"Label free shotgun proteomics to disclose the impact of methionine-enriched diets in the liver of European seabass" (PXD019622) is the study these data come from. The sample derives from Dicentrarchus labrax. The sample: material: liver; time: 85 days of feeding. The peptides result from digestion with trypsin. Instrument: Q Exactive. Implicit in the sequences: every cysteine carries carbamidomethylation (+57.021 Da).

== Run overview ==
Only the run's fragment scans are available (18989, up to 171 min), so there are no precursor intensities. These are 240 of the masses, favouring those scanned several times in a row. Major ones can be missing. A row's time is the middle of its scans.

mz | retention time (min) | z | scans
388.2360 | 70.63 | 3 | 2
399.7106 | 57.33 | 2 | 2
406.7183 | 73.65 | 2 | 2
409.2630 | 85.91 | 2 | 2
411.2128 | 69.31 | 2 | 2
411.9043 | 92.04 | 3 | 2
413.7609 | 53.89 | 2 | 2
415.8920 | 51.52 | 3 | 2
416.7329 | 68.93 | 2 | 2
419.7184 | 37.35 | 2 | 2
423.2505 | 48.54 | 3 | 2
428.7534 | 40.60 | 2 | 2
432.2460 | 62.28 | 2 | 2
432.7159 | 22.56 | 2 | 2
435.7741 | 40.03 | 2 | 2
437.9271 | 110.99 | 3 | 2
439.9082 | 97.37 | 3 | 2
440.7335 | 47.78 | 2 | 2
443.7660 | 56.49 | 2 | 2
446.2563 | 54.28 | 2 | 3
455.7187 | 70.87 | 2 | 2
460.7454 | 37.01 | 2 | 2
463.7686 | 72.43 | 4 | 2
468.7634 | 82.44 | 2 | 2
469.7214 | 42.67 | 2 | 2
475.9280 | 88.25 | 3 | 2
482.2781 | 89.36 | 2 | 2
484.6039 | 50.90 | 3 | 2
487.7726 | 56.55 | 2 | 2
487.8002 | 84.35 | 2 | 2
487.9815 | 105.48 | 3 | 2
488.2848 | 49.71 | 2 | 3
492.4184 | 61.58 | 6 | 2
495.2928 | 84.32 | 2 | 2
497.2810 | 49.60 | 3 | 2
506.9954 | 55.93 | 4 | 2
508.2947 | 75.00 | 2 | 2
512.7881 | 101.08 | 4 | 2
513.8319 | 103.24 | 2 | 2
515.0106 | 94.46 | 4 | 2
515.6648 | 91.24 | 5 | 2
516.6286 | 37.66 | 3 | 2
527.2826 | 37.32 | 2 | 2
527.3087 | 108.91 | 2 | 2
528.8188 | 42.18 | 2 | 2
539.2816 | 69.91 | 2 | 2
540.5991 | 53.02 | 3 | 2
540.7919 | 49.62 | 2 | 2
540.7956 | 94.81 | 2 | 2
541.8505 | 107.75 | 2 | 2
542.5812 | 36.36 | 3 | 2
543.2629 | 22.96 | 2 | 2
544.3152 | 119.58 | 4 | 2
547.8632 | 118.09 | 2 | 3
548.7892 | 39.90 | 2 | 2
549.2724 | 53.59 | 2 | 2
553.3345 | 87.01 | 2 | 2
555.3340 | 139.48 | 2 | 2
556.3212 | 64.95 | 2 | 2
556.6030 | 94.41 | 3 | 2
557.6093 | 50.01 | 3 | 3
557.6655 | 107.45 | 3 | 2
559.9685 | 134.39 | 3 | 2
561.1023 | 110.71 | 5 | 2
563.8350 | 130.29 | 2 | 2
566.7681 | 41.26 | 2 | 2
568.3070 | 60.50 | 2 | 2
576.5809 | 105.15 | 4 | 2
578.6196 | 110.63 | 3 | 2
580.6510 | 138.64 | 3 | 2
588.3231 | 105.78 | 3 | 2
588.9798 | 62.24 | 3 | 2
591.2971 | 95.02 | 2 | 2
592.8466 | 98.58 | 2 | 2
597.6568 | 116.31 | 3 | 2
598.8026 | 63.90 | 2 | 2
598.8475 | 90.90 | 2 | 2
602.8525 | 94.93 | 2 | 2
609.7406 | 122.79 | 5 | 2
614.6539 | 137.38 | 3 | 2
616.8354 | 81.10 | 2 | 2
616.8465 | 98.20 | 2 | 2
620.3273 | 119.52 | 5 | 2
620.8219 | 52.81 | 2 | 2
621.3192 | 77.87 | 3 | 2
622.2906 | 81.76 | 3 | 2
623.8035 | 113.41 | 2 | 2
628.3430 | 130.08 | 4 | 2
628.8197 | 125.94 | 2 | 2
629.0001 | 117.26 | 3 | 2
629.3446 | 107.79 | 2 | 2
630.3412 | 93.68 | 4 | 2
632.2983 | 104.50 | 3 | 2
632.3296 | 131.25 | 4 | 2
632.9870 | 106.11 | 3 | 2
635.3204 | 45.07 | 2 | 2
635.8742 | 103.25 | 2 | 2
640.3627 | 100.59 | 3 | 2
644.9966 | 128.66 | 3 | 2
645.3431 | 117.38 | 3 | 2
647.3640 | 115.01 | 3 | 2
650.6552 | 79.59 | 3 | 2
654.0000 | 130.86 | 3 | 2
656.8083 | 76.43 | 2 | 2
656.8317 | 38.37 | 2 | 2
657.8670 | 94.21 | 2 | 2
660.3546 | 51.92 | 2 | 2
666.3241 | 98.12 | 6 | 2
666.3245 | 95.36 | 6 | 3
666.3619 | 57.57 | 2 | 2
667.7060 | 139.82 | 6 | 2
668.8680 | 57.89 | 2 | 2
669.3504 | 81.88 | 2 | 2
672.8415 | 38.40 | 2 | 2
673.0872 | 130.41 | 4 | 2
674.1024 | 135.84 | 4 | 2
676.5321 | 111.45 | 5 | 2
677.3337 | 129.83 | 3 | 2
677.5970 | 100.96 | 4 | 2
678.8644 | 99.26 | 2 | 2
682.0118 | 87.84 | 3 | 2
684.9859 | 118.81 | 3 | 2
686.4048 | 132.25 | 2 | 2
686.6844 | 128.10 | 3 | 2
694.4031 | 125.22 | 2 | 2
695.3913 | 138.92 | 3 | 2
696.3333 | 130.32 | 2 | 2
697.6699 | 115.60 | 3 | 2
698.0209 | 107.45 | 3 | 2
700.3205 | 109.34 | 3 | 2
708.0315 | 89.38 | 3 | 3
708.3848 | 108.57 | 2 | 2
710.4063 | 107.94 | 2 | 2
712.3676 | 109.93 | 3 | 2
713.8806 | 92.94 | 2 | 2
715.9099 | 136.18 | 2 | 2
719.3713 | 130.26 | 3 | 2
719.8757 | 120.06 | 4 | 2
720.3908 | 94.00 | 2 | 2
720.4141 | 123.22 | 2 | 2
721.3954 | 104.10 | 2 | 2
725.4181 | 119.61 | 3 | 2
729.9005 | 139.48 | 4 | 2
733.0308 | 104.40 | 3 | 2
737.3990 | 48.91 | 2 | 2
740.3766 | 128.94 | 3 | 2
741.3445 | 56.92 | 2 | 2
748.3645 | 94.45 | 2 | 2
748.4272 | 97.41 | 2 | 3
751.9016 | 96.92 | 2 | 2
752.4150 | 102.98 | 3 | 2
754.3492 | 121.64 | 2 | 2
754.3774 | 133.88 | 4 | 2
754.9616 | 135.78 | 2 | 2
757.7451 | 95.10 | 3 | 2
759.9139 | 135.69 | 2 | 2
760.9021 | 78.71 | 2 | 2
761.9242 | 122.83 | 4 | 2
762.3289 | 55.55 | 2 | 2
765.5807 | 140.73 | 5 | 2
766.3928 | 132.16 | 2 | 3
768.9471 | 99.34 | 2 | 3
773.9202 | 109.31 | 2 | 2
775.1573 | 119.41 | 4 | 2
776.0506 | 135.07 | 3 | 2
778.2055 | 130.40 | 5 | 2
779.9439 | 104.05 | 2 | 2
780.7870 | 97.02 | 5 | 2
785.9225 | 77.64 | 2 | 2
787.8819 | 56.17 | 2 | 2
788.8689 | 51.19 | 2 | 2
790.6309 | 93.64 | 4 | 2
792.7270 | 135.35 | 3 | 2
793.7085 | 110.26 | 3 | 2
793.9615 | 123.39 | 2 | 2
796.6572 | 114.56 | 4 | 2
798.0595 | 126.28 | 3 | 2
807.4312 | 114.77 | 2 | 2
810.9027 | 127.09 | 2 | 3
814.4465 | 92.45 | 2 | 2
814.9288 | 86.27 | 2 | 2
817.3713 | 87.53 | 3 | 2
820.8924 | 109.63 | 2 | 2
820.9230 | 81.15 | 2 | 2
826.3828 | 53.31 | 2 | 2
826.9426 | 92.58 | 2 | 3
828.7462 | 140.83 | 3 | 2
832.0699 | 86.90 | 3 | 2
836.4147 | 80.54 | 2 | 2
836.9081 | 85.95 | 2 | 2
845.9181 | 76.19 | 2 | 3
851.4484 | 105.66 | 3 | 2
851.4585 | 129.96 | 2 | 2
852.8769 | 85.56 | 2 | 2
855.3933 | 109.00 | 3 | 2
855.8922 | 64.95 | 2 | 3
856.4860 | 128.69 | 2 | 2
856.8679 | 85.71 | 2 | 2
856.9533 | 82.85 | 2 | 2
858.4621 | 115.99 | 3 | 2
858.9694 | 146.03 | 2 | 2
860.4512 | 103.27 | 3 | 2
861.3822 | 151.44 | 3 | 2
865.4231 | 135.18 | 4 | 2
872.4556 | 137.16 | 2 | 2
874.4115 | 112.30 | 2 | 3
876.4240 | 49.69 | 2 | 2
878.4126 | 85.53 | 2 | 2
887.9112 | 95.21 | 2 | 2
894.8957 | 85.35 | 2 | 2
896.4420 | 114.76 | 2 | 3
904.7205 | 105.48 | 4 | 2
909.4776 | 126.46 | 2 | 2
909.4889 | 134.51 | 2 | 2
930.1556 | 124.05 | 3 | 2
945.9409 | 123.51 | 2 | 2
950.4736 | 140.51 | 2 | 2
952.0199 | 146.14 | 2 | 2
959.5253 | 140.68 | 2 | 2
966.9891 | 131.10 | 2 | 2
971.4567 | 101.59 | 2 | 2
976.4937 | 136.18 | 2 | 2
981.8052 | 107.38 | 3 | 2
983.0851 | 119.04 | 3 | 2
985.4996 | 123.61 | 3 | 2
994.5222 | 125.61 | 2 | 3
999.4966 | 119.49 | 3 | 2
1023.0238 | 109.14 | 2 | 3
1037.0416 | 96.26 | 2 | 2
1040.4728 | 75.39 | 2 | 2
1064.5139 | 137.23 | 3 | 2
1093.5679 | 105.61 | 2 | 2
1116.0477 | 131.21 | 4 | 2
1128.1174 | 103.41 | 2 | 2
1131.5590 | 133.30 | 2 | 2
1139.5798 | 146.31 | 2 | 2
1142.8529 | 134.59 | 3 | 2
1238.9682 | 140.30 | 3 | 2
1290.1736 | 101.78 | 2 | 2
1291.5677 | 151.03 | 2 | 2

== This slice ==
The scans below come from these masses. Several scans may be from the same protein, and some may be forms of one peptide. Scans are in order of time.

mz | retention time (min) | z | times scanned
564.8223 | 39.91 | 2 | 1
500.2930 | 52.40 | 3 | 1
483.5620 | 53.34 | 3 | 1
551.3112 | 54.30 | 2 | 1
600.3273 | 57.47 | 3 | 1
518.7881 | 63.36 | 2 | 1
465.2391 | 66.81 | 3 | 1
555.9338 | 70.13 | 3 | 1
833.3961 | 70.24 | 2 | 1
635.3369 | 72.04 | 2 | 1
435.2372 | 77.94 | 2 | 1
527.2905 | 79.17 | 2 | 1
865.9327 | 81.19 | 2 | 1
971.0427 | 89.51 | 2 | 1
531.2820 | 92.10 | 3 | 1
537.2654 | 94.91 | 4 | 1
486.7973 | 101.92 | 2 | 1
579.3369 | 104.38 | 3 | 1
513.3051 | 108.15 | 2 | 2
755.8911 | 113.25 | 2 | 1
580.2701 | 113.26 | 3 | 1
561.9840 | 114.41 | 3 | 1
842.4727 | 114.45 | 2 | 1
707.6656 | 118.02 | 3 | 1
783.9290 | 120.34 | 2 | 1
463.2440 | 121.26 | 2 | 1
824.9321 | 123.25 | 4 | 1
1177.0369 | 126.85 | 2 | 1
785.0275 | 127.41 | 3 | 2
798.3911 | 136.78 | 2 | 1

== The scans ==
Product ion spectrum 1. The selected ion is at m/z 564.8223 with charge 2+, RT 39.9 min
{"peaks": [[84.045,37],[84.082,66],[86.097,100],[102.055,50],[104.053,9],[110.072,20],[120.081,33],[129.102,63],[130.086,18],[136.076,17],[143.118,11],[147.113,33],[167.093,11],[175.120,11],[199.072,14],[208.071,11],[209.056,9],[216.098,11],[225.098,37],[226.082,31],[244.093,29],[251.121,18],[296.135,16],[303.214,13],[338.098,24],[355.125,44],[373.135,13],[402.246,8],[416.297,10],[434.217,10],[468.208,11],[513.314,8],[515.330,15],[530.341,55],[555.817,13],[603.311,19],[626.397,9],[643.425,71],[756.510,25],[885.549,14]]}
Assignments: 86.097 is L/I immonium, 643.425 is y5, 84.082 is K-NH3 immonium, 129.102 is y1-H2O, 530.341 is y4, 102.055 is a1, 355.125 is b3-H2O, 84.045 is E-H2O immonium, 147.113 is y1, 226.082 is b2-H2O, 244.093 is b2, 756.510 is y6, 130.086 is y1-NH3, 885.549 is y7, 555.817 is precursor-H2O++, 303.214 is y2, 373.135 is b3, 216.098 is a2, 468.208 is b4-H2O, 416.297 is y3, 626.397 is y5-NH3, 513.314 is y4-NH3
First choice: ENELLNLRK
Posterior probability: 99%
Lower-ranked matches: none
Source protein: Transketolase (A0A8C4HAT5)

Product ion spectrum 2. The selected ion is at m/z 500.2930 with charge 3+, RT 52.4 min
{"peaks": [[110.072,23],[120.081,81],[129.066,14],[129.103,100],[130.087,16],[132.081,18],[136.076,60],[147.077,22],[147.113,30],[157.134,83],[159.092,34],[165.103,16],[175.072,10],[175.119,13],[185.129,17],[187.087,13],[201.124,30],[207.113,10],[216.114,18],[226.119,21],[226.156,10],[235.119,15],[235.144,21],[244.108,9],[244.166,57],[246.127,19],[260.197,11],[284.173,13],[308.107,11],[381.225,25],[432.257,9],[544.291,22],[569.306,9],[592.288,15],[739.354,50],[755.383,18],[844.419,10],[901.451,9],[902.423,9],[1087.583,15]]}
Assignments: 129.103 is y1-H2O, 157.134 is a2, 136.076 is Y immonium, 244.166 is y2, 147.113 is y1, 544.291 is y9++, 185.129 is b2, 130.087 is y1-NH3, 1087.583 is y9, 226.156 is y2-H2O
First choice: AIVKPQYVDQIPK
Posterior probability: 90%
Lower-ranked matches: none
Source protein: ATP-binding cassette sub-family E member 1 (abce1, A0A8C4DTH6)
Another precursor seems to contribute: VYFCGSIR (2+, m/z 501.25): 175.119 is y1, 432.257 is y4, 592.288 is y5, 739.354 is y6, 902.423 is y7

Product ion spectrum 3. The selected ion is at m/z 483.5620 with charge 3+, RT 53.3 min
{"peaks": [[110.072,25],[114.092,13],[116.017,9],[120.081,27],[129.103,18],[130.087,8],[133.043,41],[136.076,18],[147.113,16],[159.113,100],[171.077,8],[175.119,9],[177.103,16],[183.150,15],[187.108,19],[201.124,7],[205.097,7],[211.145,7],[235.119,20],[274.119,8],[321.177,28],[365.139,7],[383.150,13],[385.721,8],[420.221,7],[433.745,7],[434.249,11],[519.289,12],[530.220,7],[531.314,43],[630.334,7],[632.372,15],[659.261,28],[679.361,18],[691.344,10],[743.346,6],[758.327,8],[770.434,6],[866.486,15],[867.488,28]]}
Assignments: 531.314 is y5, 133.043 is C(cam) immonium, 321.177 is y3, 659.261 is b5, 120.081 is F immonium, 110.072 is H immonium, 129.103 is y1-H2O, 147.113 is y1, 383.150 is b3, 691.344 is y6, 130.087 is y1-NH3, 758.327 is b6, 530.220 is b4, 365.139 is b3-H2O
First choice: NMHFEVCPISSK
Posterior probability: 99%
Lower-ranked matches: none
Source protein: Adenosine deaminase (ada, A0A8C4EY27)

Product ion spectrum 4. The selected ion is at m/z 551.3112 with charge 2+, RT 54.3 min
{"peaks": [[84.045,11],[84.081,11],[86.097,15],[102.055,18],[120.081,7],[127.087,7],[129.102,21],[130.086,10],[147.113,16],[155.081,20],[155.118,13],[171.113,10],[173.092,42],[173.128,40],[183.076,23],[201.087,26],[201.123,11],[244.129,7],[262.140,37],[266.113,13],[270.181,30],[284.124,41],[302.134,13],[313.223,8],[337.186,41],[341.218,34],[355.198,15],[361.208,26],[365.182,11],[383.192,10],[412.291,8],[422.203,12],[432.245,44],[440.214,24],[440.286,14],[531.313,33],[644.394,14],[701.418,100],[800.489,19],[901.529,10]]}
Assignments: 701.418 is y7, 432.245 is y4, 173.092 is a2, 284.124 is b3-H2O, 173.128 is int TV-CO, 262.140 is y2, 341.218 is int GLVA, 531.313 is y5, 270.181 is int VGL, 201.087 is b2, 361.208 is y3, 440.214 is b5-H2O, 183.076 is b2-H2O, 129.102 is y1-H2O, 800.489 is y8, 102.055 is a1, 147.113 is y1, 86.097 is L/I immonium, 644.394 is y6, 302.134 is b3, 84.045 is E-H2O immonium, 84.081 is K-NH3 immonium, 201.123 is int TV, 171.113 is int GL, 383.192 is b4-H2O, 901.529 is y9, 130.086 is y1-NH3, 244.129 is y2-H2O
First choice: EATVGLVAVDK
Posterior probability: 99%
Lower-ranked matches: none
Source protein: Complement C3 (LOC127354389, A0A8C4HN87)

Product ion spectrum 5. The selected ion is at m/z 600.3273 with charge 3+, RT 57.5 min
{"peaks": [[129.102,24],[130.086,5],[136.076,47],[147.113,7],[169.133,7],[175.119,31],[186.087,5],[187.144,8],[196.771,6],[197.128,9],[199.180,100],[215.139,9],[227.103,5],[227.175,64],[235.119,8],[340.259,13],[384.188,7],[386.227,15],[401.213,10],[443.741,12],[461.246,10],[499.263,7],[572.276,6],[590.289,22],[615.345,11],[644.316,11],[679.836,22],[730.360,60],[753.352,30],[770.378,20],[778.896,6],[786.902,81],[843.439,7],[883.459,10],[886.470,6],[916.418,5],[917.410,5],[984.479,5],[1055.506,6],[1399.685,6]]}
Assignments: 199.180 is a2, 786.902 is y14++, 227.175 is b2, 730.360 is y13++, 175.119 is y1, 679.836 is y12++, 386.227 is y6++, 340.259 is b3, 443.741 is y7++, 644.316 is y11++, 615.345 is y5, 401.213 is y3, 215.139 is int IT, 197.128 is int IT-H2O, 187.144 is int IT-CO, 843.439 is y15++, 384.188 is y3-NH3, 886.470 is y7, 1055.506 is y9-NH3, 186.087 is int AN, 984.479 is y8-NH3, 227.103 is int PE
First choice: LIITANTADDRITPER
Posterior probability: 99%
Lower-ranked matches: none
Source protein: Complement C3 (LOC127354389, A0A8C4HN87)

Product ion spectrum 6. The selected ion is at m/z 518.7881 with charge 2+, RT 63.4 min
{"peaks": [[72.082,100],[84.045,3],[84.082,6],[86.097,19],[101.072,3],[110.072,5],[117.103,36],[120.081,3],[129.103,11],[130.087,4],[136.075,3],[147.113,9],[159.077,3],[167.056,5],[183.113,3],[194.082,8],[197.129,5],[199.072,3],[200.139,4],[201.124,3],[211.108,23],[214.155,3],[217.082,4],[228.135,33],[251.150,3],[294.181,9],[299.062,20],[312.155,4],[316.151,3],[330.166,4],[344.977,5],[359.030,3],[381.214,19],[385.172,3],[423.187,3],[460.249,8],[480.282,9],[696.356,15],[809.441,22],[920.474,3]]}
Assignments: 72.082 is V immonium, 228.135 is b2, 211.108 is b2-NH3, 809.441 is y7, 86.097 is L/I immonium, 381.214 is y3, 696.356 is y6, 129.103 is y1-H2O, 147.113 is y1, 480.282 is y4, 294.181 is y2, 460.249 is y8-H2O++, 84.082 is K-NH3 immonium, 217.082 is int SE, 312.155 is int LSE-H2O, 200.139 is a2, 330.166 is int LSE, 130.087 is y1-NH3, 84.045 is E-H2O immonium, 316.151 is int SEV, 101.072 is Q immonium, 920.474 is y8-NH3, 120.081 is F immonium, 201.124 is int LS, 183.113 is int LS-H2O, 199.072 is int SE-H2O
First choice: VQLSEVSFK
Posterior probability: 99%
Lower-ranked matches: none
Source protein: Beta-hexosaminidase (hexb, A0A8C4NR05)

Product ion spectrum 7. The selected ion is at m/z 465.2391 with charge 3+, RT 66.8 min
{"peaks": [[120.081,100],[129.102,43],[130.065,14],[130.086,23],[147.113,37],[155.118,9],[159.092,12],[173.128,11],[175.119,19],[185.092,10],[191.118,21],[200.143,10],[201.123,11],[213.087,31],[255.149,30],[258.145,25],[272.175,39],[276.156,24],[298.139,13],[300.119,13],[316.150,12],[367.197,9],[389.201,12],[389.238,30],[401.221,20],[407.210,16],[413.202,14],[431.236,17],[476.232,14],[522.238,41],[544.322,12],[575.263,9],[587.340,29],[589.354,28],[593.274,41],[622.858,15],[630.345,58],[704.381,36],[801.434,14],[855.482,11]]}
Assignments: 120.081 is F immonium, 129.102 is y1-H2O, 593.274 is b5, 522.238 is b4, 147.113 is y1, 704.381 is y6, 213.087 is int PD, 389.238 is y3, 589.354 is y5, 258.145 is y2-H2O, 276.156 is y2, 130.086 is y1-NH3, 401.221 is y7++, 407.210 is b3, 413.202 is int PDSL, 801.434 is y7, 300.119 is int PDS, 298.139 is int DSL-H2O, 389.201 is b3-H2O, 316.150 is int DSL, 201.123 is int SL, 173.128 is int SL-CO, 185.092 is int PD-CO, 575.263 is b5-H2O
First choice: KFMDAPDSLIEK
Posterior probability: 99%
Lower-ranked matches: none
Source protein: Epidermal retinal dehydrogenase 2 (LOC127370060, A0A8P4K722)

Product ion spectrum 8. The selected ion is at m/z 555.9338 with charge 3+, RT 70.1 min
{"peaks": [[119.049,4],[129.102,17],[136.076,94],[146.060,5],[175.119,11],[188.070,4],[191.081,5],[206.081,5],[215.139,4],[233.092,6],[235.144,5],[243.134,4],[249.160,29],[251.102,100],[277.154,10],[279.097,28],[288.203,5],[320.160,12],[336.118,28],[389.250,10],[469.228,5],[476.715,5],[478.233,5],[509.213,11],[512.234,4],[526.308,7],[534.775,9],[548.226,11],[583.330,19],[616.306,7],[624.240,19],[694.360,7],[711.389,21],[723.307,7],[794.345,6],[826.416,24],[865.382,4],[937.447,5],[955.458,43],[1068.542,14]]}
Assignments: 251.102 is a2, 136.076 is Y immonium, 955.458 is y8, 249.160 is int YL-CO, 336.118 is b3, 279.097 is b2, 826.416 is y7, 711.389 is y6, 583.330 is y5, 1068.542 is y9, 320.160 is int YGV, 175.119 is y1, 389.250 is y3, 277.154 is int YL, 534.775 is y9++, 616.306 is y10++, 526.308 is y4, 288.203 is y2, 469.228 is y8-H2O++, 937.447 is y8-H2O, 478.233 is y8++, 215.139 is int TL, 243.134 is int LE
First choice: DYGVYLEDQGHTLR
Posterior probability: 99%
Lower-ranked matches: none
Source protein: thioredoxin-dependent peroxiredoxin (prdx4, A0A8J9RLU6)

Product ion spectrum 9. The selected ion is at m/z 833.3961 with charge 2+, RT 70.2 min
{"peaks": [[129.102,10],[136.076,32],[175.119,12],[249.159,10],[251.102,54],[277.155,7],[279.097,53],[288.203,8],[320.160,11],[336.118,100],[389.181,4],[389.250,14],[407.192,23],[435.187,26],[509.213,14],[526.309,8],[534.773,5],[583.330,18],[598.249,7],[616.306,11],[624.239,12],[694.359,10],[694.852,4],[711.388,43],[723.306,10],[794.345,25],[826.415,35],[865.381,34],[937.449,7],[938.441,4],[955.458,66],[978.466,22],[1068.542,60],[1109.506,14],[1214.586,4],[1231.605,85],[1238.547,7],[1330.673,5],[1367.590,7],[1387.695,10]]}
Same neutral mass as scan 8, at another charge and at about the same time. The peaks in common include scan 8's y4, y5, y6, y7, y8, y9, y9++ and y10++.
Assignments: 336.118 is b3, 1231.605 is y10, 955.458 is y8, 1068.542 is y9, 251.102 is a2, 279.097 is b2, 711.388 is y6, 826.415 is y7, 136.076 is Y immonium, 435.187 is b4, 407.192 is a4, 583.330 is y5, 389.250 is y3, 175.119 is y1, 616.306 is y10++, 320.160 is int YGV, 249.159 is int YL-CO, 1387.695 is y12, 526.309 is y4, 288.203 is y2, 598.249 is b5, 937.449 is y8-H2O, 277.155 is int YL, 1330.673 is y11, 534.773 is y9++, 1214.586 is y10-NH3
First choice: DYGVYLEDQGHTLR
Posterior probability: 99%
Lower-ranked matches: none
Source protein: thioredoxin-dependent peroxiredoxin (prdx4, A0A8J9RLU6)
Another precursor seems to contribute: ATQEEMLAAVDSCSR (2+, m/z 834.37): 509.213 is y4, 624.239 is y5, 723.306 is y6, 794.345 is y7, 865.381 is y8, 978.466 is y9, 1109.506 is y10, 1238.547 is y11, 1367.590 is y12

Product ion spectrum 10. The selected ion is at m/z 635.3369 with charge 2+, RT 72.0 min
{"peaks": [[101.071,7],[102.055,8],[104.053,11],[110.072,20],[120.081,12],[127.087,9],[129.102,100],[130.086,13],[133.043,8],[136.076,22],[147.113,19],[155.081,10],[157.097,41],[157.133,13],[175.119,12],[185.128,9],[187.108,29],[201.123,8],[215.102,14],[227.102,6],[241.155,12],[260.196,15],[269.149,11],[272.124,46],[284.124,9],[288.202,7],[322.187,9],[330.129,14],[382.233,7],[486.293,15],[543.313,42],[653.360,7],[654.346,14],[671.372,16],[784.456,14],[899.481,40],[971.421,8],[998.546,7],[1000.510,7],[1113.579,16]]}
Assignments: 129.102 is a2, 272.124 is b3, 543.313 is y5, 157.097 is b2, 899.481 is y8, 187.108 is int VD-CO, 147.113 is y1, 671.372 is y6, 1113.579 is y10, 486.293 is y4, 260.196 is y2, 654.346 is y6-NH3, 330.129 is int DVD, 215.102 is int VD, 784.456 is y7, 130.086 is y1-NH3, 155.081 is int GP, 284.124 is int GPE, 127.087 is int GP-CO, 102.055 is E immonium, 998.546 is y9, 653.360 is y6-H2O, 101.071 is Q immonium, 227.102 is int PE
First choice: GVDVDIQGPELK
Posterior probability: 99%
Lower-ranked matches: none
Source protein: Neuroblast differentiation-associated protein AHNAK (A0A8P4GMX4)

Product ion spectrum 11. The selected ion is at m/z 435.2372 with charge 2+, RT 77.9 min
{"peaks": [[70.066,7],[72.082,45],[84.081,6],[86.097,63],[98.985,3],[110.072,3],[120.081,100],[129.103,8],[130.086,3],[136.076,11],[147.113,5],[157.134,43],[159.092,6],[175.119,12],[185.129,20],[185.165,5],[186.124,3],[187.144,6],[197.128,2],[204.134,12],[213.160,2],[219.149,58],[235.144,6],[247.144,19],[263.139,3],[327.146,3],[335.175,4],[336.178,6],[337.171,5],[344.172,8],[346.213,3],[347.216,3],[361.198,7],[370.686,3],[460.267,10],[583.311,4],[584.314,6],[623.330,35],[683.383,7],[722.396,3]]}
Assignments: no ion series assigned
First choice: unknown

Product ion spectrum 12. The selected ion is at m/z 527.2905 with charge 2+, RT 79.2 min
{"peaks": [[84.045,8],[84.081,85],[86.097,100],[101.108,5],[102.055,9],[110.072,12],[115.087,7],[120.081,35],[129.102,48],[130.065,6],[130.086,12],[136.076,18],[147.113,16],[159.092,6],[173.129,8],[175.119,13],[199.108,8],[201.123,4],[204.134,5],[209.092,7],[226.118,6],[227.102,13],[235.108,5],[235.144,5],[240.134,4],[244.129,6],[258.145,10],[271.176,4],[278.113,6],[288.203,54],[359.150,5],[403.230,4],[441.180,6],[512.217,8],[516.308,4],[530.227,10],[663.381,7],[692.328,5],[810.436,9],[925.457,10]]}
Assignments: 86.097 is L/I immonium, 84.081 is K-NH3 immonium, 288.203 is y2, 120.081 is F immonium, 175.119 is y1, 227.102 is b2-NH3, 663.381 is y5, 244.129 is b2, 226.118 is b2-H2O, 101.108 is a1, 271.176 is y2-NH3, 403.230 is y3
First choice: KDFFIDLR
Posterior probability: 99%
Lower-ranked matches: none
Source protein: Complement C3 (LOC127354389, A0A8C4HN87)

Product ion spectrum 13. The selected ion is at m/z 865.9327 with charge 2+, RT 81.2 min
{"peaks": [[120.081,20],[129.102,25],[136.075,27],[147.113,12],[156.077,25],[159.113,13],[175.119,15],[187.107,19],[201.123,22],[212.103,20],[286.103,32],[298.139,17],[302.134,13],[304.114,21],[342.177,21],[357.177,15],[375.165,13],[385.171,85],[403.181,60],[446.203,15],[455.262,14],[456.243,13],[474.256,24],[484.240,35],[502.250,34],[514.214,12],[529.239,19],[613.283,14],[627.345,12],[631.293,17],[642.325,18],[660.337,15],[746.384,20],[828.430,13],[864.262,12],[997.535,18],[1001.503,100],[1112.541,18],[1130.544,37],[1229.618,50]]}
Assignments: no ion series assigned
First choice: unidentified

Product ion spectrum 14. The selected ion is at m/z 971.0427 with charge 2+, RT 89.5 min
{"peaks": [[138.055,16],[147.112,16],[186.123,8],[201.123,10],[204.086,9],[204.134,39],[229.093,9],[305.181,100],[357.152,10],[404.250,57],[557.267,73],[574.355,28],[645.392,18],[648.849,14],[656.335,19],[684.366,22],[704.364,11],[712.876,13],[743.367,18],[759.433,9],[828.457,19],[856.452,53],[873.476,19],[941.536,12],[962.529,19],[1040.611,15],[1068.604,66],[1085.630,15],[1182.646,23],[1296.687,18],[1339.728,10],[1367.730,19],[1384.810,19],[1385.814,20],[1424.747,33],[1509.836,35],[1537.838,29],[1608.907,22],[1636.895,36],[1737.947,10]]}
Assignments: 305.181 is y3, 557.267 is b5, 1068.604 is b10, 404.250 is y4, 856.452 is b8, 204.134 is y2, 1636.895 is b16, 1509.836 is a15, 1424.747 is b14, 1537.838 is b15, 574.355 is y6, 1182.646 is b11, 1608.907 is a16, 684.366 is b13++, 1385.814 is y14 iso1, 873.476 is y9, 1367.730 is b13, 828.457 is a8, 962.529 is precursor-NH3++, 1384.810 is y14, 656.335 is b6, 1296.687 is b12, 743.367 is b7, 645.392 is y7, 147.112 is y1, 1085.630 is y11, 1040.611 is a10, 648.849 is b12++, 712.876 is b14++, 704.364 is b14-NH3++, 201.123 is int SI, 357.152 is int NNAG, 1339.728 is a13, 1737.947 is b17, 229.093 is int NN, 759.433 is y8, 186.123 is y2-H2O
First choice: REVGDVSILVNNAGIVTGK
Posterior probability: 99%
Lower-ranked matches: none
Source protein: Epidermal retinal dehydrogenase 2 (LOC127370060, A0A8P4K722)

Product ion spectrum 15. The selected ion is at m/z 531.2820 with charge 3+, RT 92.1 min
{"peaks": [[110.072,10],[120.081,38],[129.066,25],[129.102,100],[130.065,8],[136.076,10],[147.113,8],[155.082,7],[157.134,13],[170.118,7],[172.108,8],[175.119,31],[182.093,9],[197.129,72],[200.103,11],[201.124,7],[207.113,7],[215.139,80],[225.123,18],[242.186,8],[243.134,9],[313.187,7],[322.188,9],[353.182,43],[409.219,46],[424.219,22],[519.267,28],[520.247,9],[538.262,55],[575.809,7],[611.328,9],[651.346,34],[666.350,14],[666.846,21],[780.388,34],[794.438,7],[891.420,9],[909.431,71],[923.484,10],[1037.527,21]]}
Assignments: 215.139 is a2, 909.431 is y7, 538.262 is y4, 409.219 is y3, 353.182 is b3-H2O, 120.081 is F immonium, 651.346 is y5, 780.388 is y6, 175.119 is y1, 519.267 is y8++, 424.219 is b4-H2O, 1037.527 is y8, 666.846 is y11-NH3++, 225.123 is b2-H2O, 666.350 is y11-H2O++, 200.103 is int QA, 923.484 is b8-H2O, 611.328 is y10++, 322.188 is y2, 520.247 is y4-H2O, 243.134 is b2, 891.420 is y7-H2O, 242.186 is int LK, 172.108 is int QA-CO, 575.809 is y9++, 794.438 is b7-H2O, 313.187 is int IQA
First choice: EIQALKEELESFR
Posterior probability: 99%
Lower-ranked matches: none
Source protein: Huntingtin-interacting protein 1-related protein (hip1, A0A8C4DZM6)

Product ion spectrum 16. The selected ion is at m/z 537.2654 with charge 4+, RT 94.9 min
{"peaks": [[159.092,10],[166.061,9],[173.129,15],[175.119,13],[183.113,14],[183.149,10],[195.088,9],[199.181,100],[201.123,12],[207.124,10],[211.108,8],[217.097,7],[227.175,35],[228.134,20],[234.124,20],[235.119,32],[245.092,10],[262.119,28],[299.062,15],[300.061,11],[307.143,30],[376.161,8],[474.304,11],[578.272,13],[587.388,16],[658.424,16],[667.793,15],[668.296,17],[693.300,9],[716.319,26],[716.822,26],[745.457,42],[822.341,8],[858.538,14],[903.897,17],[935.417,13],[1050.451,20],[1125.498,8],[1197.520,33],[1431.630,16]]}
Assignments: 199.181 is a2, 227.175 is b2, 1197.520 is y9, 235.119 is int PH, 307.143 is y2, 262.119 is int NF, 716.822 is y11++ iso1, 716.319 is y11++, 228.134 is int IN, 234.124 is int NF-CO, 1050.451 is y8, 903.897 is y14++, 668.296 is y10++ iso1, 1431.630 is y11, 667.793 is y10++, 935.417 is y7, 578.272 is y4, 207.124 is int PH-CO, 693.300 is y5, 822.341 is y6, 376.161 is int NFN
First choice: ILINFNPHFDLEDRDCK
Posterior probability: 99%
Lower-ranked matches: none
Source protein: Neuropilin (A0A8C4HSJ4)
Another precursor seems to contribute: DTLSAISLVR (2+, m/z 537.81): 175.119 is y1, 474.304 is y4, 587.388 is y5, 658.424 is y6, 745.457 is y7, 858.538 is y8

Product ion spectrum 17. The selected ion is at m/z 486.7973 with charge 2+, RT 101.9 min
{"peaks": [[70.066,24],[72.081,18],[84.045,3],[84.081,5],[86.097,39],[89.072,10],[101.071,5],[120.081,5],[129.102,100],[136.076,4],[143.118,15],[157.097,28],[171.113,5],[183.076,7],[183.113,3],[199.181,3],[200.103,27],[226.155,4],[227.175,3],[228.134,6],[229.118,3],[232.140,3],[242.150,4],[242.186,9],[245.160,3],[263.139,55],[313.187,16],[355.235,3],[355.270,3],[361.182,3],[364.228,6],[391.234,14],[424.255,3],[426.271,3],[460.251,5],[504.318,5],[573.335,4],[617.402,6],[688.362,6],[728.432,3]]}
Assignments: 129.102 is a2, 263.139 is y2, 86.097 is L/I immonium, 157.097 is b2, 200.103 is int AQ, 70.066 is P immonium, 72.081 is V immonium, 313.187 is int AQL, 143.118 is int VA-CO, 391.234 is y3, 242.186 is int LK, 228.134 is b3, 617.402 is y5, 84.081 is K-NH3 immonium, 504.318 is y4, 171.113 is int VA, 120.081 is F immonium, 101.071 is Q immonium, 226.155 is int KP, 242.150 is int QL, 355.235 is int QLL, 728.432 is y6-NH3, 426.271 is int AQLL, 227.175 is int LL, 84.045 is Q-NH3 immonium, 355.270 is int LLK, 199.181 is int LL-CO
First choice: GVAQLLKPF
Posterior probability: 99%
Lower-ranked matches: none
Source protein: DEP domain-containing protein (zgc:152951, A0A8C4DD34)

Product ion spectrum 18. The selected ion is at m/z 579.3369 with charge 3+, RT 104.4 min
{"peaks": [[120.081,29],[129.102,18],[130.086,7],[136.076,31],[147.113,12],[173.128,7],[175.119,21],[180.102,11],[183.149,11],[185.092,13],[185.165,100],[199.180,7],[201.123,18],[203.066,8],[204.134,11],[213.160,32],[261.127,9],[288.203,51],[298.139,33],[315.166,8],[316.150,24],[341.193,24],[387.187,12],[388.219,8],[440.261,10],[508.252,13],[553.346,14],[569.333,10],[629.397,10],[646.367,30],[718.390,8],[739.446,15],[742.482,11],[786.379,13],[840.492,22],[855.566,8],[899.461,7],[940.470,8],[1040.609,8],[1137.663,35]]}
Assignments: 185.165 is a2, 1137.663 is y11, 298.139 is int DSL-H2O, 213.160 is b2, 341.193 is y3, 316.150 is int DSL, 840.492 is y8, 201.123 is int SL, 129.102 is y1-H2O, 739.446 is y7, 553.346 is y5, 185.092 is int PS, 387.187 is int DSLA, 147.113 is y1, 204.134 is y2, 440.261 is y4, 569.333 is y11++, 203.066 is int DS, 1040.609 is y10, 173.128 is int SL-CO, 130.086 is y1-NH3
First choice: LVDSLAPSITSVLVHGK
Posterior probability: 99%
Lower-ranked matches: none
Source protein: Phosphorylase b kinase regulatory subunit (phkb, A0A8C4F8T0)

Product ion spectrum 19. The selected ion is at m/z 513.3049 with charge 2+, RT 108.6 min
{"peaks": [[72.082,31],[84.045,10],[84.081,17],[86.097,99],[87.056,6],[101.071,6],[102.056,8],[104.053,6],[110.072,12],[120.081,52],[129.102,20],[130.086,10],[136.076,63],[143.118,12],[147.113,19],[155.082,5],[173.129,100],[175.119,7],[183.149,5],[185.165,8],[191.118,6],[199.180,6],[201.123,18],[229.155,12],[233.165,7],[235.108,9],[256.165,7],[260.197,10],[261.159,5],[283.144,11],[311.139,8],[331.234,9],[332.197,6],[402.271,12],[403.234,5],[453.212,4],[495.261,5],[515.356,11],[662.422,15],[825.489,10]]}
Assignments: 173.129 is a2, 86.097 is L/I immonium, 136.076 is Y immonium, 120.081 is F immonium, 129.102 is y1-H2O, 147.113 is y1, 201.123 is b2, 84.081 is K-NH3 immonium, 662.422 is y6, 402.271 is y4, 515.356 is y5, 283.144 is int YF-CO, 130.086 is y1-NH3, 825.489 is y7, 260.197 is y2, 331.234 is y3, 311.139 is int YF, 256.165 is int IAA, 233.165 is int FI-CO, 332.197 is int FIA, 403.234 is int FIAA, 261.159 is int FI, 495.261 is int YFIA
First choice: SLYFIAALK
Posterior probability: 99%
Lower-ranked matches: none
Source protein: Epidermal retinal dehydrogenase 2 (LOC127370060, A0A8P4K722)

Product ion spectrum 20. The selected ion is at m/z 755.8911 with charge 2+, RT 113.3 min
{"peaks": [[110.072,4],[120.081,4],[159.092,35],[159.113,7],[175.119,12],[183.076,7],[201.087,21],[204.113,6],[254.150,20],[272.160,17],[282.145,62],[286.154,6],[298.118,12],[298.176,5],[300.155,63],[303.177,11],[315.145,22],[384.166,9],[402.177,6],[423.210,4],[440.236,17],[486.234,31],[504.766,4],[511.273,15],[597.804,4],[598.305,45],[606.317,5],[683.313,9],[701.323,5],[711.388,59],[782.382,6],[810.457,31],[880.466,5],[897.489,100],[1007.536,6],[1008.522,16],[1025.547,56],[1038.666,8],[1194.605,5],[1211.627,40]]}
Assignments: 897.489 is y8, 300.155 is b3, 282.145 is b3-H2O, 711.388 is y6, 1025.547 is y9, 598.305 is y5, 1211.627 is y10, 159.092 is W immonium, 810.457 is y7, 486.234 is b4, 315.145 is int WQ, 201.087 is b2, 272.160 is a3, 440.236 is y3, 1008.522 is y9-NH3, 511.273 is y4, 175.119 is y1, 303.177 is y2, 683.313 is b6-H2O, 384.166 is int WQS-H2O, 183.076 is b2-H2O, 1007.536 is y9-H2O, 402.177 is int WQS, 286.154 is y2-NH3, 782.382 is b7-H2O, 606.317 is y10++, 880.466 is y8-NH3, 701.323 is b6, 1194.605 is y10-NH3, 504.766 is y9-NH3++, 597.804 is y10-NH3++, 110.072 is H immonium, 423.210 is y3-NH3
First choice: [+42.0106]-ASVWQSVLSAHQR
Posterior probability: 99%
Lower-ranked matches: none
Source protein: Elongation of very long chain fatty acids protein (A0A8C4EJF8)

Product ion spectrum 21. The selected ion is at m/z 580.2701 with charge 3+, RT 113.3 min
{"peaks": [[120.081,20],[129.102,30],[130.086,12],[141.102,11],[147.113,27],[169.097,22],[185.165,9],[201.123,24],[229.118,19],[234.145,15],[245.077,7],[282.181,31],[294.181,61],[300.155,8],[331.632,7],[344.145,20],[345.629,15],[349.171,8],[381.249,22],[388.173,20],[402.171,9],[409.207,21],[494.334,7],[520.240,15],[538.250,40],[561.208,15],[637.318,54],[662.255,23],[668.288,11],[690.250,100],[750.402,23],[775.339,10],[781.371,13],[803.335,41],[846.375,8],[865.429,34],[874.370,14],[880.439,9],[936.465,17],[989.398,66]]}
Assignments: 690.250 is b5, 989.398 is b8, 294.181 is y2, 637.318 is y5, 803.335 is b6, 538.250 is y4, 865.429 is y7, 129.102 is y1-H2O, 147.113 is y1, 201.123 is int DL-CO, 750.402 is y6, 662.255 is a5, 409.207 is y3, 120.081 is F immonium, 344.145 is int VED, 229.118 is int DL, 936.465 is y8, 520.240 is y4-H2O, 345.629 is b5++, 561.208 is b4, 874.370 is b7, 781.371 is y13-NH3++, 130.086 is y1-NH3, 775.339 is a6, 402.171 is b6++, 300.155 is int LAD, 846.375 is a7, 245.077 is int DE
First choice: CERDELADLVEDFK
Posterior probability: 99%
Lower-ranked matches: none
Source protein: DEP domain-containing protein (zgc:152951, A0A8C4DD34)

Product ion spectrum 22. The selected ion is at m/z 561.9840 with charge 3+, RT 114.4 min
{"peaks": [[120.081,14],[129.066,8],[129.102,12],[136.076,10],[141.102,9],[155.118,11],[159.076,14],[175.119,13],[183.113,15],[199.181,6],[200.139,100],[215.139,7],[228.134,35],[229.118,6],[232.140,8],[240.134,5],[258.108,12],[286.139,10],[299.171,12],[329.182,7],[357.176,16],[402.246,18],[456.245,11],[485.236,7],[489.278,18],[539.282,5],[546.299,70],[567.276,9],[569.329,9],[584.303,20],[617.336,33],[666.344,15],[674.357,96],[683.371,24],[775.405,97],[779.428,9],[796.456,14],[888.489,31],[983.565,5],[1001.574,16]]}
Assignments: 200.139 is a2, 775.405 is y9, 674.357 is y8, 546.299 is y6, 228.134 is b2, 617.336 is y7, 888.489 is y10, 683.371 is b7, 584.303 is b6, 402.246 is y4, 489.278 is y5, 1001.574 is y11, 357.176 is int AGEV, 666.344 is b7-NH3, 159.076 is int TG, 796.456 is b8, 175.119 is y1, 299.171 is b3, 258.108 is int AGE, 286.139 is int GEV, 779.428 is b8-NH3, 567.276 is b6-NH3, 129.066 is int AG, 232.140 is y2, 485.236 is b5, 215.139 is int IT, 229.118 is int EV, 983.565 is y11-H2O
First choice: NIAGEVVLITGAGSGIGR
Posterior probability: 99%
Lower-ranked matches: none
Source protein: Epidermal retinal dehydrogenase 2 (LOC127370060, A0A8P4K722)

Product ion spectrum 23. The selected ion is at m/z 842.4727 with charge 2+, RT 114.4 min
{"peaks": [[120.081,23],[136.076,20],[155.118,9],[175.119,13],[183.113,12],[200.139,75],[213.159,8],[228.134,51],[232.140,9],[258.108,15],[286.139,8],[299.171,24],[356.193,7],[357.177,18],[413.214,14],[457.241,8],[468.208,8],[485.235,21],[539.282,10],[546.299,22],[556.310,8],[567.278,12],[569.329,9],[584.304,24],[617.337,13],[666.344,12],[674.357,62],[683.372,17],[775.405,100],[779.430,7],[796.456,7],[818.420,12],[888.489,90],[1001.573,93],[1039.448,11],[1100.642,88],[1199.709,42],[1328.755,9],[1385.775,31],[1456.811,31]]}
The same neutral mass as scan 22, at another charge and at about the same time. Recurring here: that scan's y1, y2, y6, y7, y8, y9, y10 and y11.
Assignments: 775.405 is y9, 1001.573 is y11, 888.489 is y10, 1100.642 is y12, 200.139 is a2, 674.357 is y8, 228.134 is b2, 1199.709 is y13, 1385.775 is y15, 1456.811 is y16, 299.171 is b3, 584.304 is b6, 546.299 is y6, 485.235 is b5, 357.177 is int AGEV, 683.372 is b7, 258.108 is int AGE, 617.337 is y7, 175.119 is y1, 666.344 is b7-NH3, 567.278 is b6-NH3, 232.140 is y2, 1328.755 is y14, 457.241 is a5, 213.159 is int VL, 468.208 is b5-NH3, 286.139 is int GEV, 556.310 is a6, 356.193 is b4, 796.456 is b8, 779.430 is b8-NH3
First choice: NIAGEVVLITGAGSGIGR
Posterior probability: 99%
Lower-ranked matches: none
Source protein: Epidermal retinal dehydrogenase 2 (LOC127370060, A0A8P4K722)

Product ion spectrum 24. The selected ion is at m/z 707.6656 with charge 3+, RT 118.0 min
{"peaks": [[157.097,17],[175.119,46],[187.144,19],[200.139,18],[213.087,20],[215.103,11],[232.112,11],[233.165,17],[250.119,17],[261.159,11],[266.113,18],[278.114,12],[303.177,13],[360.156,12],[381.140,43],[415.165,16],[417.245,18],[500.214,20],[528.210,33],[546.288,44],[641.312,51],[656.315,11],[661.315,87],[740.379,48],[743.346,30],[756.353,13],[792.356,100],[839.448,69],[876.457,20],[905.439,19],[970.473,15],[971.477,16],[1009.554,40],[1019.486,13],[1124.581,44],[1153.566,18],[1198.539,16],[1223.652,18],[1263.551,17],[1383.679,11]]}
Assignments: 792.356 is y6, 661.315 is y5, 175.119 is y1, 546.288 is y4, 381.140 is b4-H2O, 528.210 is b5-H2O, 213.087 is int PD, 905.439 is y7, 266.113 is b3-H2O, 200.139 is int AK, 417.245 is y3, 1263.551 is y10, 233.165 is int FL-CO, 1198.539 is b11-H2O, 1019.486 is y8, 360.156 is int PDF, 656.315 is b12-H2O++, 261.159 is int FL
First choice: EGPDFLAKDENLMDELER
Posterior probability: 90%
Lower-ranked matches: none
Source protein: Phosphorylase b kinase regulatory subunit (phkb, A0A8C4F8T0)

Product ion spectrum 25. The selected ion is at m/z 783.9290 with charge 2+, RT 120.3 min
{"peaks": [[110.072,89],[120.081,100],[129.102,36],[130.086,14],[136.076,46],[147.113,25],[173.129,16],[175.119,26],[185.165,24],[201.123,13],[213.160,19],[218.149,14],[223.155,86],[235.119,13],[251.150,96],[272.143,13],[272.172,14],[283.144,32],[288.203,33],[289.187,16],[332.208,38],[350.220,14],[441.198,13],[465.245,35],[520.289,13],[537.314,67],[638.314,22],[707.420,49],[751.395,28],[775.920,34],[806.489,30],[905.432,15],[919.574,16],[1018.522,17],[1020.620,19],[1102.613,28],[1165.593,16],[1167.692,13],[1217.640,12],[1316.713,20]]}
Assignments: 120.081 is F immonium, 251.150 is b2, 110.072 is H immonium, 223.155 is a2, 332.208 is b3-H2O, 129.102 is y1-H2O, 465.245 is b4, 1102.613 is y10, 147.113 is y1, 185.165 is int LV-CO, 1316.713 is y12, 213.160 is int LV, 1018.522 is b9, 289.187 is y3, 1165.593 is b10, 905.432 is b8, 218.149 is y2, 350.220 is b3, 130.086 is y1-NH3, 441.198 is int DPID, 201.123 is y2-NH3, 1217.640 is y11
First choice: HLVDPIDDLFIAAK
Posterior probability: 99%
Lower-ranked matches: none
Source protein: D-glutamate cyclase (dglucy, A0A8C4GHY8)

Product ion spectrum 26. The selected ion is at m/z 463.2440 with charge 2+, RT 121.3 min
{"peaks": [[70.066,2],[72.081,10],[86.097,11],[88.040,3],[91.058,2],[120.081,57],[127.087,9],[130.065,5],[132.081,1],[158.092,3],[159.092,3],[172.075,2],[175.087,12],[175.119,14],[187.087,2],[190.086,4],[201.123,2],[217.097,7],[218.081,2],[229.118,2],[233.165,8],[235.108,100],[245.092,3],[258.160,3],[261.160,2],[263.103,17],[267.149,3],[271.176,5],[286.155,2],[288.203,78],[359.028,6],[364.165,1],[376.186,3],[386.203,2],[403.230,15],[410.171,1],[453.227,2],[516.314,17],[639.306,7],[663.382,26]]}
Against scan 12, the neutral mass is about 128.09 Da lighter. Recurring here: scan 12's y1, y2, y3 and y5.
Assignments: 235.108 is a2, 288.203 is y2, 120.081 is F immonium, 663.382 is y5, 263.103 is b2, 516.314 is y4, 403.230 is y3, 175.119 is y1, 86.097 is L/I immonium, 233.165 is int FI-CO, 271.176 is y2-NH3, 88.040 is a1, 376.186 is int FID, 245.092 is b2-H2O, 158.092 is y1-NH3, 386.203 is y3-NH3, 229.118 is int ID, 261.160 is int FI, 201.123 is int ID-CO, 410.171 is b3
First choice: DFFIDLR
Posterior probability: 99%
Lower-ranked matches: none
Source protein: Complement C3 (LOC127354389, A0A8C4HN87)

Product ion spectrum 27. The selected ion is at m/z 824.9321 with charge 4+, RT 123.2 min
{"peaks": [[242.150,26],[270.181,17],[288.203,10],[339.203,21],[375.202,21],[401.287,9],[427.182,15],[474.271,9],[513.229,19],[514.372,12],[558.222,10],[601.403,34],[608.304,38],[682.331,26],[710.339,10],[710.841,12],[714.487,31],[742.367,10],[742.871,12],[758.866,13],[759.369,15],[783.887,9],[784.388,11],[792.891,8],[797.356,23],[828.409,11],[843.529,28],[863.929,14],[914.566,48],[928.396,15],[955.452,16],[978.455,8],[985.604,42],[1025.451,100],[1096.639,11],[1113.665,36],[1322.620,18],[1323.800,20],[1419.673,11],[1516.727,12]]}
Assignments: 914.566 is y8, 985.604 is y9, 608.304 is b5, 1113.665 is y10, 601.403 is y5, 714.487 is y6, 843.529 is y7, 242.150 is int IQ, 339.203 is int PIQ, 1323.800 is y12, 863.929 is b17++, 514.372 is y4, 742.871 is b14++ iso1, 828.409 is b16++, 1096.639 is y10-NH3, 784.388 is b15-H2O++ iso1, 288.203 is y2, 742.367 is b14++, 783.887 is b15-H2O++, 401.287 is y3, 978.455 is b19-H2O++, 792.891 is b15++
First choice: LLEHDPHSALNAGQTAACSPIQAAELSLLLR
Posterior probability: 99%
Lower-ranked matches: none
Source protein: DEP domain-containing protein (zgc:152951, A0A8C4DD34)

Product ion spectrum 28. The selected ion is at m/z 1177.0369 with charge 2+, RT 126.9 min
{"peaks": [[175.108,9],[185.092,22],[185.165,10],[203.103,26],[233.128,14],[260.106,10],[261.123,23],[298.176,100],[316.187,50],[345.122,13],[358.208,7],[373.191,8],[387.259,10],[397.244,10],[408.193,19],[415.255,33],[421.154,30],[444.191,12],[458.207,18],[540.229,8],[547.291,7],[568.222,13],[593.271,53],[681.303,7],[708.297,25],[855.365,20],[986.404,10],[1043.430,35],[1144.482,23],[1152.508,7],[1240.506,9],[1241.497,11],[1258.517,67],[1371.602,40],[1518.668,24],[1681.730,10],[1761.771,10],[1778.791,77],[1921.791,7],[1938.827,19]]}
Assignments: 298.176 is b3-H2O, 1778.791 is y15, 1258.517 is y11, 593.271 is y5, 316.187 is b3, 1371.602 is y12, 1043.430 is y9, 415.255 is b4, 421.154 is int CPY, 203.103 is b2, 708.297 is y6, 1518.668 is y13, 261.123 is int PY, 1144.482 is y10, 185.092 is b2-H2O, 855.365 is y7, 408.193 is int PYF, 1938.827 is y16, 233.128 is int PY-CO, 568.222 is int CPYF, 1241.497 is y11-NH3, 260.106 is int VC, 1761.771 is y15-NH3, 986.404 is y8, 397.244 is b4-H2O, 1681.730 is y14, 387.259 is a4, 1240.506 is y11-H2O, 175.108 is a2, 373.191 is int IVC, 1921.791 is y16-NH3, 358.208 is y3-H2O
First choice: TTIVCPYFINTGMFDGCQTK
Posterior probability: 99%
Lower-ranked matches: none
Source protein: Epidermal retinal dehydrogenase 2 (LOC127370060, A0A8P4K722)

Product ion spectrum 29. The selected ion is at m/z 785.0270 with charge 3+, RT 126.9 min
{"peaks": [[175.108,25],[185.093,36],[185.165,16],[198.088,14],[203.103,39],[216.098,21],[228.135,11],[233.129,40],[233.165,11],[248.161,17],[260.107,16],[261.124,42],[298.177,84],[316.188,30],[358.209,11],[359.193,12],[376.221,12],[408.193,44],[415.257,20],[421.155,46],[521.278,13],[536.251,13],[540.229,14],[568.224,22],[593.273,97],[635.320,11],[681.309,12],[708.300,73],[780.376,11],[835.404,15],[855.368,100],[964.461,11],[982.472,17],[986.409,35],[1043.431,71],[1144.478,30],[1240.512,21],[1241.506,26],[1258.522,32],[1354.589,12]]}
Same neutral mass as scan 28, at another charge and at about the same time. Shared peaks include scan 28's b4, y5, y6, y7, y8, y9, y10 and y11.
Assignments: 855.368 is y7, 593.273 is y5, 298.177 is b3-H2O, 708.300 is y6, 1043.431 is y9, 421.155 is int CPY, 408.193 is int PYF, 261.124 is int PY, 233.129 is int PY-CO, 203.103 is b2, 185.093 is b2-H2O, 986.409 is y8, 1258.522 is y11, 316.188 is b3, 1144.478 is y10, 1241.506 is y11-NH3, 175.108 is a2, 568.224 is int CPYF, 1240.512 is y11-H2O, 216.098 is int NT, 415.257 is b4, 982.472 is b8, 248.161 is y2, 260.107 is int VC, 835.404 is b7, 198.088 is int NT-H2O, 521.278 is int PYFI, 536.251 is y4, 376.221 is y3, 359.193 is y3-NH3, 1354.589 is y12-NH3, 964.461 is b8-H2O, 228.135 is int IN, 358.209 is y3-H2O, 635.320 is int PYFIN
First choice: TTIVCPYFINTGMFDGCQTK
Posterior probability: 99%
Lower-ranked matches: none
Source protein: Epidermal retinal dehydrogenase 2 (LOC127370060, A0A8P4K722)

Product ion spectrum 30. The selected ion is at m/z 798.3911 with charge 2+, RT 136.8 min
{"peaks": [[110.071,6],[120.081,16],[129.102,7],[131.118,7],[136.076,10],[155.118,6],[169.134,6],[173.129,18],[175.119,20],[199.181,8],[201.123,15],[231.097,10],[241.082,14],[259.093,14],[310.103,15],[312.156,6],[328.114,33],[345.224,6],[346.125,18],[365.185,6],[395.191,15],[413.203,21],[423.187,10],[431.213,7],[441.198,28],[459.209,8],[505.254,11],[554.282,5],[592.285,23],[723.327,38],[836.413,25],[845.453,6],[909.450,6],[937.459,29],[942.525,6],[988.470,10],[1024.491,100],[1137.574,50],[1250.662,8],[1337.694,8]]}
Assignments: 1024.491 is y9, 1137.574 is y10, 723.327 is y6, 328.114 is b3-H2O, 937.459 is y8, 441.198 is b4-H2O, 836.413 is y7, 592.285 is y5, 175.119 is y1, 346.125 is b3, 173.129 is int SI-CO, 201.123 is int SI, 259.093 is b2, 241.082 is b2-H2O, 505.254 is y4, 231.097 is a2, 1337.694 is y12, 459.209 is b4, 1250.662 is y11, 431.213 is a4, 345.224 is y3, 554.282 is b5-H2O
First choice: EESILSTLMSCGIR
Posterior probability: 99%
Lower-ranked matches: none
Source protein: D-glutamate cyclase (dglucy, A0A8C4GHY8)

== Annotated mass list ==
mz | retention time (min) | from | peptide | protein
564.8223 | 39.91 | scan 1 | ENELLNLRK | Transketolase (A0A8C4HAT5)
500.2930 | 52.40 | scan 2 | AIVKPQYVDQIPK | abce1
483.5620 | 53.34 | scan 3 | NMHFEVCPISSK | ada
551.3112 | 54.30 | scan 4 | EATVGLVAVDK | Complement C3 (A0A8C4HN87)
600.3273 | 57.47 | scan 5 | LIITANTADDRITPER | Complement C3 (A0A8C4HN87)
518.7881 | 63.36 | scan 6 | VQLSEVSFK | hexb
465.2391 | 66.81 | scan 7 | KFMDAPDSLIEK | Epidermal retinal dehydrogenase 2 (A0A8P4K722)
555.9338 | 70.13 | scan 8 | DYGVYLEDQGHTLR | prdx4
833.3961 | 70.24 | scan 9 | DYGVYLEDQGHTLR | prdx4
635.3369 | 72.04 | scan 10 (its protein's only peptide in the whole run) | GVDVDIQGPELK | Neuroblast differentiation-associated protein AHNAK (A0A8P4GMX4) (rests on one peptide)
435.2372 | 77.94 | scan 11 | unlabelled | -
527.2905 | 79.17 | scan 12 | KDFFIDLR | Complement C3 (A0A8C4HN87)
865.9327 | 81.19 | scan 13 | unlabelled | -
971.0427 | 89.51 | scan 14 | REVGDVSILVNNAGIVTGK | Epidermal retinal dehydrogenase 2 (A0A8P4K722)
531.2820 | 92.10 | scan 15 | EIQALKEELESFR | hip1
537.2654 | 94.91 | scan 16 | ILINFNPHFDLEDRDCK | Neuropilin (A0A8C4HSJ4)
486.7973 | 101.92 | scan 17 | GVAQLLKPF | DEP domain-containing protein (A0A8C4DD34)
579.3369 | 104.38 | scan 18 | LVDSLAPSITSVLVHGK | phkb
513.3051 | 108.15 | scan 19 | SLYFIAALK | Epidermal retinal dehydrogenase 2 (A0A8P4K722)
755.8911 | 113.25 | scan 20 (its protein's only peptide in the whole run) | [+42.0106]-ASVWQSVLSAHQR | Elongation of very long chain fatty acids protein (A0A8C4EJF8) (rests on one peptide)
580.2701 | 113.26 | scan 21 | CERDELADLVEDFK | DEP domain-containing protein (A0A8C4DD34)
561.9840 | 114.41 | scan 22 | NIAGEVVLITGAGSGIGR | Epidermal retinal dehydrogenase 2 (A0A8P4K722)
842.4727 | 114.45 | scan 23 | NIAGEVVLITGAGSGIGR | Epidermal retinal dehydrogenase 2 (A0A8P4K722)
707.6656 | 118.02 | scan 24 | EGPDFLAKDENLMDELER | phkb
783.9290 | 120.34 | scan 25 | HLVDPIDDLFIAAK | dglucy
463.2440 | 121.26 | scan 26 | DFFIDLR | Complement C3 (A0A8C4HN87)
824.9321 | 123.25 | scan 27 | LLEHDPHSALNAGQTAACSPIQAAELSLLLR | DEP domain-containing protein (A0A8C4DD34)
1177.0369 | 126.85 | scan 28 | TTIVCPYFINTGMFDGCQTK | Epidermal retinal dehydrogenase 2 (A0A8P4K722)
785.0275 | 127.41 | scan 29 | TTIVCPYFINTGMFDGCQTK | Epidermal retinal dehydrogenase 2 (A0A8P4K722)
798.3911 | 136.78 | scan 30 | EESILSTLMSCGIR | dglucy

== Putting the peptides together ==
- Scans 4, 5, 12 and 26: 4 peptides of Complement C3 (LOC127354389, A0A8C4HN87). These scans cover residues 420-435, 577-587 and 812-819 of its 1641 residues.
- Scans 7, 14, 19, 22, 23, 28 and 29: 5 peptides of Epidermal retinal dehydrogenase 2 (LOC127370060, A0A8P4K722). These scans cover residues 33-50, 110-140, 214-233 and 266-274 of its 306 residues.
- Scans 17, 21 and 27: 3 peptides of DEP domain-containing protein (zgc:152951, A0A8C4DD34). These scans cover residues 124-137, 215-245 and 357-365 of its 493 residues.
- Scans 18 and 24: 2 peptides of Phosphorylase b kinase regulatory subunit (phkb, A0A8C4F8T0). These scans cover residues 743-760 and 784-800 of its 1086 residues.
- Scans 25 and 30: 2 peptides of D-glutamate cyclase (dglucy, A0A8C4GHY8). These scans cover residues 529-542 and 645-658 of its 697 residues.